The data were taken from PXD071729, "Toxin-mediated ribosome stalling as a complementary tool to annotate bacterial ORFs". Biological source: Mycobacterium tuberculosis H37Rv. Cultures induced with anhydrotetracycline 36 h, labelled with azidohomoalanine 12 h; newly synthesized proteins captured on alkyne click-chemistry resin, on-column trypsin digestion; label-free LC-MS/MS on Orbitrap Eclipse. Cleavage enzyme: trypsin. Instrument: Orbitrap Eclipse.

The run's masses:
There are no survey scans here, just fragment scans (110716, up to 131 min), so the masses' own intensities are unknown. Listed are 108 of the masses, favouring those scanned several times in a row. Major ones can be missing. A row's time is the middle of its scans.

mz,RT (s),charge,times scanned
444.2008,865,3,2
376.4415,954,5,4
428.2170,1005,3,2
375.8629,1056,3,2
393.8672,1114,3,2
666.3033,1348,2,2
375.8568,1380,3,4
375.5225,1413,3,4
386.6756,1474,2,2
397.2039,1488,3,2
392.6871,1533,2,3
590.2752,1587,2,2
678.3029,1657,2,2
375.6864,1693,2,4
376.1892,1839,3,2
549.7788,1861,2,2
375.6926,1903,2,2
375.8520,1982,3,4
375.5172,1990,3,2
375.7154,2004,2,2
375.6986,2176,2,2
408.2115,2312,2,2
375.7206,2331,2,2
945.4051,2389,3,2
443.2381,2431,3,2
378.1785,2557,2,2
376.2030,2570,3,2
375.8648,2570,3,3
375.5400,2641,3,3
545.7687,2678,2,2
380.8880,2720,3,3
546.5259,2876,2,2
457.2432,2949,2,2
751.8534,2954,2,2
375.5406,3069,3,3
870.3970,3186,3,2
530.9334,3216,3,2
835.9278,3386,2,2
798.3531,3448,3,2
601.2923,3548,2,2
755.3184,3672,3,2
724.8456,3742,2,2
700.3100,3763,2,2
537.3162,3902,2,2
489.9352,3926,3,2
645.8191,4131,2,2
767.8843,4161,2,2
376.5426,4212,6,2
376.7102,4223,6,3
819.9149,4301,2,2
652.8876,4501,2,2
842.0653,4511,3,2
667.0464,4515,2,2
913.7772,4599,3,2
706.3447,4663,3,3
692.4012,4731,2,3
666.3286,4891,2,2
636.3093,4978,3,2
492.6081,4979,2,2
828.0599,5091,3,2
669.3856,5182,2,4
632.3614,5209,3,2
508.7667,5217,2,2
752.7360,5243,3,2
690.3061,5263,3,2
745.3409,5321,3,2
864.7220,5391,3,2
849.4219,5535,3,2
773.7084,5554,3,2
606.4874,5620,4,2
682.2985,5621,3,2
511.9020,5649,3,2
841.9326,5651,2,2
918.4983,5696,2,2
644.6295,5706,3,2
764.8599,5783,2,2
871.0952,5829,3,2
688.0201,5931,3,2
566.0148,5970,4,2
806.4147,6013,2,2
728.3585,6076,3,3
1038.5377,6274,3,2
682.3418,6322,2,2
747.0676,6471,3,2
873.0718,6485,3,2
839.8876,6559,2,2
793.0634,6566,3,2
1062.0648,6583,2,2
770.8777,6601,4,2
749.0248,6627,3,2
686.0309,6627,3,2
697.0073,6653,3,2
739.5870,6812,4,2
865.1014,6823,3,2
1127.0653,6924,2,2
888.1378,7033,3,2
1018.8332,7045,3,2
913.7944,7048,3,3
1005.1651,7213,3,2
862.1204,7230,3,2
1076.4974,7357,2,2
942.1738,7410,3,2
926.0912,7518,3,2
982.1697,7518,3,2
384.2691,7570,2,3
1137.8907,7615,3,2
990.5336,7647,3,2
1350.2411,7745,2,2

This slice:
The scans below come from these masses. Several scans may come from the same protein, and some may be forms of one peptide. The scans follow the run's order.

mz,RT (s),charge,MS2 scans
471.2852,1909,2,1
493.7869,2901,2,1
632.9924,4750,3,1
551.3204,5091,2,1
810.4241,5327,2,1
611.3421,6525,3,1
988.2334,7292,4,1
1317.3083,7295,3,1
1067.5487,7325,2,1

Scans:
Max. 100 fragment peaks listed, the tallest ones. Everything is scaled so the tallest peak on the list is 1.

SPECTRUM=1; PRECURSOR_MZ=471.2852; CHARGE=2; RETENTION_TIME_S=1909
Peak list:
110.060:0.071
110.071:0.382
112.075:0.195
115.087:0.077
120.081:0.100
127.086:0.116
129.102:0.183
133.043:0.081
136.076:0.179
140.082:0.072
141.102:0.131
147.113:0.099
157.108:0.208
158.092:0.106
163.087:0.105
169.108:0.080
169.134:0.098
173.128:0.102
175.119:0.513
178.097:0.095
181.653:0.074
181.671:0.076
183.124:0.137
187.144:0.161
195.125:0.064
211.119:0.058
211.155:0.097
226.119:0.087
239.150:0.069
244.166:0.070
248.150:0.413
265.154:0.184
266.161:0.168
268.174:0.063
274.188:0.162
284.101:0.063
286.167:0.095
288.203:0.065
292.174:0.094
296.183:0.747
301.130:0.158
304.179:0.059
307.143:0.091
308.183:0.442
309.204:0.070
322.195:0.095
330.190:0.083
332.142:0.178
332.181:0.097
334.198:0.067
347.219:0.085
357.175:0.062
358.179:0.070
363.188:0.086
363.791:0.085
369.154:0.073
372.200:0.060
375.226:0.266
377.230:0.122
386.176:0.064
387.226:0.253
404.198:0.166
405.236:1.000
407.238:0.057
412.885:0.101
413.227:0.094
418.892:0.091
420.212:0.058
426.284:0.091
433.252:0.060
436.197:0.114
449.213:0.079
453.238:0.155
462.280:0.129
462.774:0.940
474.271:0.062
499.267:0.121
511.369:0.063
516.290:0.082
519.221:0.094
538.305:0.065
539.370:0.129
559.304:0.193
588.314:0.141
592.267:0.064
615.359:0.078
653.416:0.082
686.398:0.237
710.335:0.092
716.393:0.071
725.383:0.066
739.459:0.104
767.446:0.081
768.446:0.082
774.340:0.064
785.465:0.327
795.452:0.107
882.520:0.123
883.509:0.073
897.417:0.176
Marked peaks:
* 462.774 = precursor-NH3++
* 175.119 = y_1
* 308.183 = y_6++
* 785.465 = y_8
* 375.226 = b_8-H2O++
* 686.398 = y_7
* 157.108 = y_1-H2O
* 462.280 = precursor-H2O++
* 539.370 = b_5
* 499.267 = y_5-NH3
* 158.092 = y_1-NH3
* 739.459 = a_8
* 426.284 = b_4
* 768.446 = y_8-NH3
* 516.290 = y_5
* 653.416 = b_7
* 767.446 = b_8
* 615.359 = y_6
* 309.204 = b_3-H2O
* 239.150 = b_2-NH3
* 386.176 = y_4-NH3
Proposed sequence: RVAVLGGNR 99%

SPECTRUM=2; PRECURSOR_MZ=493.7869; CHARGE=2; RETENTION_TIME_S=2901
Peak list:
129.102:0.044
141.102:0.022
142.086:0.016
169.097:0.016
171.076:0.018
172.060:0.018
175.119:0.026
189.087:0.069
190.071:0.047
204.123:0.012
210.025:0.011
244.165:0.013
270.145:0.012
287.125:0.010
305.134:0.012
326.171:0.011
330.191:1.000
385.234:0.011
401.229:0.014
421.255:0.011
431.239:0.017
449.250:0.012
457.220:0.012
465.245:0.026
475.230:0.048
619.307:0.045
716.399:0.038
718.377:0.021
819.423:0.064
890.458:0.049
Marked peaks:
* 129.102 = y_1-H2O
* 716.399 = y_6
* 244.165 = y_2
Proposed sequence: AAKPIDFPK 90%

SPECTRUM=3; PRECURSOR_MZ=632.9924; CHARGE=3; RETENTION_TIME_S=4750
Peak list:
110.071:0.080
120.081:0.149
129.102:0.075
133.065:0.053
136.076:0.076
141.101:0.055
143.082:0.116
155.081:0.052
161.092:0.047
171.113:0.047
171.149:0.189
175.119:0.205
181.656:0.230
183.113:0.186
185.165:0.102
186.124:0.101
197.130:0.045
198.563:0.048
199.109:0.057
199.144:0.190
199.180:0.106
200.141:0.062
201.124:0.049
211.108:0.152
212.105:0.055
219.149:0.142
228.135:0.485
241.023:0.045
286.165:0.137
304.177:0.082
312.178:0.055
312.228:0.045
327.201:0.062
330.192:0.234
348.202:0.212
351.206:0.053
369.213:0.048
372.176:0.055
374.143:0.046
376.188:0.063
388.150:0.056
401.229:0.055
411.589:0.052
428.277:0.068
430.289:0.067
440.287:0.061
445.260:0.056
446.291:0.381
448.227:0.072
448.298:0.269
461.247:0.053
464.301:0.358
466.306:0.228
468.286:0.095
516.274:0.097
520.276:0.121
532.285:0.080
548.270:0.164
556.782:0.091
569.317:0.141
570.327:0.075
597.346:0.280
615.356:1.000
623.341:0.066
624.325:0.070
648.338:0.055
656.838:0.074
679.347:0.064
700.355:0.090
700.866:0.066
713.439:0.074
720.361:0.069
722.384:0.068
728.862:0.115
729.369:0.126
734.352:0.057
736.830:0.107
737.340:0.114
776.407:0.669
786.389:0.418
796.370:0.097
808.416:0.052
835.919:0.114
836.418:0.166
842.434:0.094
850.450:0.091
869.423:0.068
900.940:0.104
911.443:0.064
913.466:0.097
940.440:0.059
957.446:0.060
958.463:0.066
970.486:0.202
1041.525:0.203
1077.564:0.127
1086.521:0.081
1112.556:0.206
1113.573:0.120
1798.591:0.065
Marked peaks:
* 776.407 = y_8
* 228.135 = b_2
* 1112.556 = y_12
* 175.119 = y_1
* 1041.525 = y_11
* 970.486 = y_10
* 548.270 = y_12-NH3++
* 211.108 = b_2-NH3
* 120.081 = immonium F
* 729.369 = y_16++ iso1
* 728.862 = y_16++
* 913.466 = y_9
* 556.782 = y_12++
* 700.355 = y_15++
* 110.071 = immonium H
* 532.285 = y_6
* 656.838 = y_14++
* 448.227 = y_9-H2O++
* 720.361 = y_16-NH3++
* 679.347 = y_7
* 327.201 = b_3
* 200.141 = a_2
* 648.338 = y_14-NH3++
* 461.247 = y_5
Proposed sequence: LNVNGSSLAAGHPFAATGGR 99%

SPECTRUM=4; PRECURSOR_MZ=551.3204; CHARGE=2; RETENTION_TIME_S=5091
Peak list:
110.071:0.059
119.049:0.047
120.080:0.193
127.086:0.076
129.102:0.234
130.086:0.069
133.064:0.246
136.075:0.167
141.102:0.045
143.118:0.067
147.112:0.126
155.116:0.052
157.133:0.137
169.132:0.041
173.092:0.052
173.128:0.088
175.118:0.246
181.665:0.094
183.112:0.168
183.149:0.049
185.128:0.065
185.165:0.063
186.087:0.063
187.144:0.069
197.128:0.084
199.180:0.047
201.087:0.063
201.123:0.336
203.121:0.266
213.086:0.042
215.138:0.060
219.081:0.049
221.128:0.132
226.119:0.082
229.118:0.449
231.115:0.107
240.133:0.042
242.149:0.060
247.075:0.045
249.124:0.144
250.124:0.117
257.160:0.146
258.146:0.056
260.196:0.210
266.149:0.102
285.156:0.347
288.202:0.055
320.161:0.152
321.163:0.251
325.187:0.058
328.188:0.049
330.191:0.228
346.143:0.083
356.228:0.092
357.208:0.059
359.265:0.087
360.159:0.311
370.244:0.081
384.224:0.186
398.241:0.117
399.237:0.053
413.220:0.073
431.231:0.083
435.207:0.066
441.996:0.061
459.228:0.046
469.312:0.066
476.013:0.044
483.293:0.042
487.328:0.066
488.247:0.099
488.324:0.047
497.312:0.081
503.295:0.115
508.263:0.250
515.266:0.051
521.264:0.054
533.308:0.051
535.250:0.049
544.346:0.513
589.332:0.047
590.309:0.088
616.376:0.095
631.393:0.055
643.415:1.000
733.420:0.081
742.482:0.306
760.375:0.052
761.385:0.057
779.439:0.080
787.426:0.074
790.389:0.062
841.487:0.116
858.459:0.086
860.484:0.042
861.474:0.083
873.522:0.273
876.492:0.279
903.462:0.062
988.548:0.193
Marked peaks:
* 643.415 = y_7
* 544.346 = y_6
* 229.118 = b_2
* 285.156 = internal-VGGA
* 201.123 = a_2
* 360.159 = b_3
* 742.482 = y_8
* 873.522 = y_9
* 129.102 = y_1-H2O
* 260.196 = y_2
* 988.548 = y_10
* 147.112 = y_1
* 359.265 = y_3
* 431.231 = a_4
* 346.143 = internal-DMV
* 130.086 = y_1-NH3
* 487.328 = y_5
* 186.087 = internal-GGA
* 459.228 = b_4
Proposed sequence: LDMVVGGAVLK 99%

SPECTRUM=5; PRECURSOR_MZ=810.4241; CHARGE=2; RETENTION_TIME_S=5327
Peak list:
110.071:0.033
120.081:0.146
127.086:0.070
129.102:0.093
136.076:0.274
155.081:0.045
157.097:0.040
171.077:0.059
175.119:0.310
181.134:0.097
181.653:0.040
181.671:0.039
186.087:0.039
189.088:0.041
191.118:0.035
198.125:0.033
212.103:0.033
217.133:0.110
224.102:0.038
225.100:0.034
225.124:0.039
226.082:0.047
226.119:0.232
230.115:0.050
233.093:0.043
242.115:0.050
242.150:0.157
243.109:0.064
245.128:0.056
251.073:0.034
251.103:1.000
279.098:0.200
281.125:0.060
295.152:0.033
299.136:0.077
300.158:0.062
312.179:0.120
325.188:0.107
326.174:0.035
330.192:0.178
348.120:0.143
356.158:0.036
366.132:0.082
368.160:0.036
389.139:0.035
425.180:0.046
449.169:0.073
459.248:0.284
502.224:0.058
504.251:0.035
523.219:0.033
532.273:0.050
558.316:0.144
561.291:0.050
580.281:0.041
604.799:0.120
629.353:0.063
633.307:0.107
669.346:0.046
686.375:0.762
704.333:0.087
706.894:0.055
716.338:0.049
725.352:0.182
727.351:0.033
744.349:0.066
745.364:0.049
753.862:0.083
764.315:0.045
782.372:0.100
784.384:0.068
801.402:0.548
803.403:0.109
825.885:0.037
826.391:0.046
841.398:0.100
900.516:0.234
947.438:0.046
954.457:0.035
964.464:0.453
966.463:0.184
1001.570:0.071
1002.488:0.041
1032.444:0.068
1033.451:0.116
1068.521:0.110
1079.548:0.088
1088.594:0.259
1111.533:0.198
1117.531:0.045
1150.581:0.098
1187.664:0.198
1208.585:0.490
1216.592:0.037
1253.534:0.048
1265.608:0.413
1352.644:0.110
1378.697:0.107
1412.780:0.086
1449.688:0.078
Marked peaks:
* 1265.608 = y_11
* 175.119 = y_1
* 136.076 = immonium Y
* 966.463 = y_8
* 242.150 = b_2
* 803.403 = y_7
* 1378.697 = y_12
* 1150.581 = y_10
* 1079.548 = y_9
* 704.333 = y_6
* 300.158 = internal-IDA
* 745.364 = y_13-NH3++
* 225.124 = b_2-NH3
* 504.251 = y_4
Proposed sequence: IQIDALYVAENSQR 99%
Probably mixed in: DYSTQNASGGPSGPFYDGAVFHR, charge 3, m/z 810.70; its peaks: b_2 279.098, y_2 312.179, b_3 366.132, y_3 459.248, y_4 558.316, y_5 629.353, y_6 686.375, y_7 801.402, y_8 964.464, y_9 1111.533, y_10 1208.585, y_12 1352.644, y_13 1449.688

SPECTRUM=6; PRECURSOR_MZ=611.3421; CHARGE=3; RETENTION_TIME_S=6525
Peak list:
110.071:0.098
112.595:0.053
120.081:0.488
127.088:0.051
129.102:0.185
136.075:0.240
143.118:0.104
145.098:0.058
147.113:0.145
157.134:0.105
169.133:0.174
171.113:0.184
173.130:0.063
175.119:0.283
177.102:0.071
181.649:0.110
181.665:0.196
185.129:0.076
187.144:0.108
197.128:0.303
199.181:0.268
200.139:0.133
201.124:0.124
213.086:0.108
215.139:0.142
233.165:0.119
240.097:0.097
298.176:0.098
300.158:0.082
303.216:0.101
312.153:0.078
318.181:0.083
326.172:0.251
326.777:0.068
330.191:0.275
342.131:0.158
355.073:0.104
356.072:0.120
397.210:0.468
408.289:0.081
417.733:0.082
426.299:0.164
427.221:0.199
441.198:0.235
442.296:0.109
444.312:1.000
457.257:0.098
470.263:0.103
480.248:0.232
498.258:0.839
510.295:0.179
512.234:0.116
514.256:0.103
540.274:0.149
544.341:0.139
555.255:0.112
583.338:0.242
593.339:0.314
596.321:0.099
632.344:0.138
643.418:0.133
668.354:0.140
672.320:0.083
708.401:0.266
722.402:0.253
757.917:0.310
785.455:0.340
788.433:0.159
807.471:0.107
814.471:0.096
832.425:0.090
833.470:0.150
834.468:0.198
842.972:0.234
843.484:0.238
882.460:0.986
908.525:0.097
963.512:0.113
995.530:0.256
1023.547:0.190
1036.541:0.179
Relative to scan 4, this peptide measures about 730.38 Da heavier. The peaks in common include that scan's y_1, y_6 and y_7.
Marked peaks:
* 120.081 = immonium F
* 757.917 = y_15++
* 722.402 = y_14++
* 842.972 = y_17++
* 480.248 = b_9++
* 834.468 = y_17-NH3++
* 129.102 = y_1-H2O
* 147.113 = y_1
* 544.341 = y_6
* 643.418 = y_7
* 814.471 = y_16++
* 318.181 = b_3
* 177.102 = a_2
Proposed sequence: FGLAGERLDMVVGGAVLK 90%

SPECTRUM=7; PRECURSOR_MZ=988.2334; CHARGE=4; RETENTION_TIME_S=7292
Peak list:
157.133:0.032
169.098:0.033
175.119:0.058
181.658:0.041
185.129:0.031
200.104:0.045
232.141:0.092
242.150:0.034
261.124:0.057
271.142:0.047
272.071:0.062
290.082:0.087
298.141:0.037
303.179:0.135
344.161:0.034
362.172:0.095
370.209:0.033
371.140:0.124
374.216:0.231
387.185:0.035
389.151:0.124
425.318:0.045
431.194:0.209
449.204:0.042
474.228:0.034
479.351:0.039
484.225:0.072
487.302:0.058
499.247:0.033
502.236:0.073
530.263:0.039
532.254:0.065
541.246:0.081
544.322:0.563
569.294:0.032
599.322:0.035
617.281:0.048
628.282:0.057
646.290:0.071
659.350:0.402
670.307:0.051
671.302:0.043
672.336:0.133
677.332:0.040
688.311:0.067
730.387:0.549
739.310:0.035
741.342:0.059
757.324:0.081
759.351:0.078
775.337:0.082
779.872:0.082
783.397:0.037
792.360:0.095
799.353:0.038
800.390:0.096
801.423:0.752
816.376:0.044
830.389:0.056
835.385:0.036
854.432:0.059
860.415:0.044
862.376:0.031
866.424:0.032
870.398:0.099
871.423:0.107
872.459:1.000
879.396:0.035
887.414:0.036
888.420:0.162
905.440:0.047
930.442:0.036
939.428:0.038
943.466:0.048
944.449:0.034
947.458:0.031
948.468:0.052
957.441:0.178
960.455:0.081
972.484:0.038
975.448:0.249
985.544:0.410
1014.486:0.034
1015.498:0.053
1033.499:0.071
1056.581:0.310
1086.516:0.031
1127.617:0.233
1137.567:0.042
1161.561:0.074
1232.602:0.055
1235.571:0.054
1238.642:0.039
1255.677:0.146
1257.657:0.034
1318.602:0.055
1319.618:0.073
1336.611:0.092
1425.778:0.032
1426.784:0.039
Marked peaks:
* 872.459 = y_10
* 801.423 = y_9
* 544.322 = y_6
* 730.387 = y_8
* 985.544 = y_11
* 659.350 = y_7
* 1056.581 = y_12
* 975.448 = b_9
* 1127.617 = y_13
* 374.216 = y_4
* 431.194 = internal-PAFD
* 957.441 = b_9-H2O
* 888.420 = b_8
* 1255.677 = y_14
* 303.179 = y_3
* 672.336 = internal-PAFDLQ
* 389.151 = b_3
* 371.140 = b_3-H2O
* 870.398 = b_8-H2O
* 362.172 = internal-PYT
* 1336.611 = b_12
* 232.141 = y_2
* 290.082 = b_2
* 775.337 = b_7
* 541.246 = b_5-H2O
* 757.324 = b_7-H2O
* 502.236 = b_4
* 484.225 = b_4-H2O
* 646.290 = b_6
* 272.071 = b_2-H2O
* 487.302 = y_5
* 175.119 = y_1
* 628.282 = b_6-H2O
* 261.124 = internal-PY
* 1318.602 = b_12-H2O
* 1235.571 = b_11
* 271.142 = internal-QAA
* 200.104 = internal-QA
* 860.415 = a_8
* 449.204 = internal-SPYT
* 677.332 = internal-PYTPAF
* 1238.642 = y_14-NH3
* 530.263 = internal-PYTPA
* 1426.784 = y_16 iso1
* 344.161 = internal-PYT-H2O
* 242.150 = internal-LQ
* 169.098 = internal-PA
* 370.209 = internal-LQQ
* 1425.778 = y_16
* 157.133 = internal-AI-CO
* 947.458 = a_9
* 185.129 = internal-AI
Proposed sequence: EC(+57.02)VLGSELSPYTPAFDLQQAC(+57.02)GTGLQAAIAAADGIAAGR 99%

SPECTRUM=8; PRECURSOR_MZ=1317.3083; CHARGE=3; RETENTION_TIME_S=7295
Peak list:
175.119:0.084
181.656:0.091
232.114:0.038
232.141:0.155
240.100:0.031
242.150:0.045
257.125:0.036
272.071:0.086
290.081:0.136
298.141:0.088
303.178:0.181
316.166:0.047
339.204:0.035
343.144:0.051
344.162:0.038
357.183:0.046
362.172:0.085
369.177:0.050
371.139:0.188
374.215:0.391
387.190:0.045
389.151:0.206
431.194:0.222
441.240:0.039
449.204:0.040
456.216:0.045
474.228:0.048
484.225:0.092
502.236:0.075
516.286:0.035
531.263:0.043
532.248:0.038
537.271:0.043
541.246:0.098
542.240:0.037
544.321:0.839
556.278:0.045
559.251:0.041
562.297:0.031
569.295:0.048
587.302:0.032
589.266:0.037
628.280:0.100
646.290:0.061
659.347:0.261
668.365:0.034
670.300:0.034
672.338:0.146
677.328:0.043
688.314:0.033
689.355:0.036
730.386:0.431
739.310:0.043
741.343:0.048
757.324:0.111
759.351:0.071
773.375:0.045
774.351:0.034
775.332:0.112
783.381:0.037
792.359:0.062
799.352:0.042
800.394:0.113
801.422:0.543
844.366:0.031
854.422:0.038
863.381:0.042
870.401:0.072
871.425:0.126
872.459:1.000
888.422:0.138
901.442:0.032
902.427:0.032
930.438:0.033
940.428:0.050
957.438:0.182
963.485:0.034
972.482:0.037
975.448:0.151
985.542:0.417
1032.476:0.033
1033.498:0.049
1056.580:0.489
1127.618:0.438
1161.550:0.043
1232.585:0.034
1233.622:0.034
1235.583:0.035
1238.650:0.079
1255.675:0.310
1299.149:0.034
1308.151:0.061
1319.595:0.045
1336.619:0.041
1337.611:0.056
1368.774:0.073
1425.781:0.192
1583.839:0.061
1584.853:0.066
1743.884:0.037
Same neutral mass as scan 7, at another charge and at about the same time. Recurring here: that scan's y_8, y_9, y_10, y_11, y_12, y_13, y_14 and y_16.
Marked peaks:
* 872.459 = y_10
* 544.321 = y_6
* 801.422 = y_9
* 1056.580 = y_12
* 1127.618 = y_13
* 730.386 = y_8
* 985.542 = y_11
* 374.215 = y_4
* 1255.675 = y_14
* 659.347 = y_7
* 431.194 = internal-PAFD
* 389.151 = b_3
* 1425.781 = y_16
* 371.139 = b_3-H2O
* 957.438 = b_9-H2O
* 303.178 = y_3
* 232.141 = y_2
* 975.448 = b_9
* 672.338 = internal-PAFDLQ
* 888.422 = b_8
* 290.081 = b_2
* 775.332 = b_7
* 757.324 = b_7-H2O
* 628.280 = b_6-H2O
* 541.246 = b_5-H2O
* 484.225 = b_4-H2O
* 272.071 = b_2-H2O
* 362.172 = internal-PYT
* 175.119 = y_1
* 1238.650 = y_14-NH3
* 502.236 = b_4
* 1368.774 = y_15
* 870.401 = b_8-H2O
* 1584.853 = y_18 iso1
* 1583.839 = y_18
* 646.290 = b_6
* 1337.611 = b_12 iso1
* 316.166 = internal-PAF
* 387.190 = internal-LGSE
* 242.150 = internal-LQ
* 677.328 = internal-PYTPAF
* 531.263 = a_5
* 1336.619 = b_12
* 559.251 = b_5
* 449.204 = internal-SPYT
* 344.162 = internal-PYT-H2O
* 1743.884 = y_19
* 257.125 = internal-QQ
* 1299.149 = y_27-NH3++
* 963.485 = y_21-NH3++
Proposed sequence: EC(+57.02)VLGSELSPYTPAFDLQQAC(+57.02)GTGLQAAIAAADGIAAGR 99%

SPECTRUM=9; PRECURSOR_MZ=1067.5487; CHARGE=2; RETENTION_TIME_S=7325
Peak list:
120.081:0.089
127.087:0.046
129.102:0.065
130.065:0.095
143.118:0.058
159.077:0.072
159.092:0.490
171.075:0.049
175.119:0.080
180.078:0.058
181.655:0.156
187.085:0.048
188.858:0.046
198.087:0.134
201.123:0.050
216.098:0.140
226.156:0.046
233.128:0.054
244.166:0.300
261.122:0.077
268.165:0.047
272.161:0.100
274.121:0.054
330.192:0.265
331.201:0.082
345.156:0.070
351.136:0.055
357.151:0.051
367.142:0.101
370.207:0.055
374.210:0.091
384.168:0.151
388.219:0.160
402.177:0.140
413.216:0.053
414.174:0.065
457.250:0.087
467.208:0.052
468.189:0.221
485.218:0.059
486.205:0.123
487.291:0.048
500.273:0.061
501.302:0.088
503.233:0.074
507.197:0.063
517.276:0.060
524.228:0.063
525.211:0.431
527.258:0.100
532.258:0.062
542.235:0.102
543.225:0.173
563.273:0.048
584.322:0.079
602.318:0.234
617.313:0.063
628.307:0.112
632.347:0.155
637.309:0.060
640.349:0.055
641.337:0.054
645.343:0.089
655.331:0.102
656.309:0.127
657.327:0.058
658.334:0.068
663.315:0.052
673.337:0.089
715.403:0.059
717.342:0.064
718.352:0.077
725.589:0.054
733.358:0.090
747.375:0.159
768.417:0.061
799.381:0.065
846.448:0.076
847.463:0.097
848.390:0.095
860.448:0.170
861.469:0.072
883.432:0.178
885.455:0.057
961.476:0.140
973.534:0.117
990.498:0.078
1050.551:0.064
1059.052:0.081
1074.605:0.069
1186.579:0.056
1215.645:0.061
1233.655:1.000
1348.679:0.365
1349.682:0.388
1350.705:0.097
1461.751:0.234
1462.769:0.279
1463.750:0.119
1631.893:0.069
Marked peaks:
* 1233.655 = y_11
* 159.092 = immonium W
* 1349.682 = y_12 iso1
* 1348.679 = y_12
* 244.166 = y_2
* 1461.751 = y_13
* 602.318 = internal-PYLLD
* 883.432 = b_8-H2O
* 543.225 = b_5-NH3
* 860.448 = y_8
* 388.219 = y_4
* 747.375 = y_7
* 632.347 = y_6
* 384.168 = b_3-H2O
* 402.177 = b_3
* 216.098 = b_2
* 198.087 = b_2-H2O
* 656.309 = b_6-NH3
* 486.205 = b_4-NH3
* 973.534 = y_9
* 542.235 = b_5-H2O
* 655.331 = b_6-H2O
* 272.161 = internal-TGI
* 374.210 = internal-PYL
* 733.358 = internal-PYLLDM
* 673.337 = b_6
* 501.302 = y_5
* 331.201 = y_3
* 1059.052 = precursor-NH3++
* 261.122 = internal-PY
* 503.233 = b_4
* 159.077 = internal-TG
* 345.156 = internal-WTG
* 1631.893 = y_15
* 129.102 = y_1-H2O
* 1215.645 = y_11-H2O
* 768.417 = b_7-H2O
* 485.218 = b_4-H2O
* 370.207 = y_4-H2O
* 233.128 = internal-PY-CO
* 274.121 = internal-SW
* 487.291 = internal-PYLL
* 226.156 = y_2-H2O
Proposed sequence: QSWTGILDPYLLDMIGSPK 99%

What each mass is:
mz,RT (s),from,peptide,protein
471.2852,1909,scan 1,RVAVLGGNR,fadA2
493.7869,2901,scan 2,AAKPIDFPK,Rv2775
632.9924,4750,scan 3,LNVNGSSLAAGHPFAATGGR,fadA2
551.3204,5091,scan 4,LDMVVGGAVLK,fadA2
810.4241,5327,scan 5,IQIDALYVAENSQR,Rv2775
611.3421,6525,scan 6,FGLAGERLDMVVGGAVLK,fadA2
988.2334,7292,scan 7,EC(+57.02)VLGSELSPYTPAFDLQQAC(+57.02)GTGLQAAIAAADGIAAGR,fadA2
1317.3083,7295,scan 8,EC(+57.02)VLGSELSPYTPAFDLQQAC(+57.02)GTGLQAAIAAADGIAAGR,fadA2
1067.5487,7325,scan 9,QSWTGILDPYLLDMIGSPK,Rv2775

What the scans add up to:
- Scans 1, 3, 4, 6, 7 and 8: 5 peptides of Probable acetyl-CoA acyltransferase FadA2 (3-ketoacyl-CoA thiolase) (Beta-ketothiolase) (fadA2, O86361). These scans cover residues 14-22, 52-69, 79-117 and 379-398 of its 440 residues.
- Scans 2, 5 and 9: 3 peptides of Probable N-acetyltransferase Rv2775 (Rv2775, O33317). These scans cover residues 10-18, 29-47 and 90-103 of its 174 residues.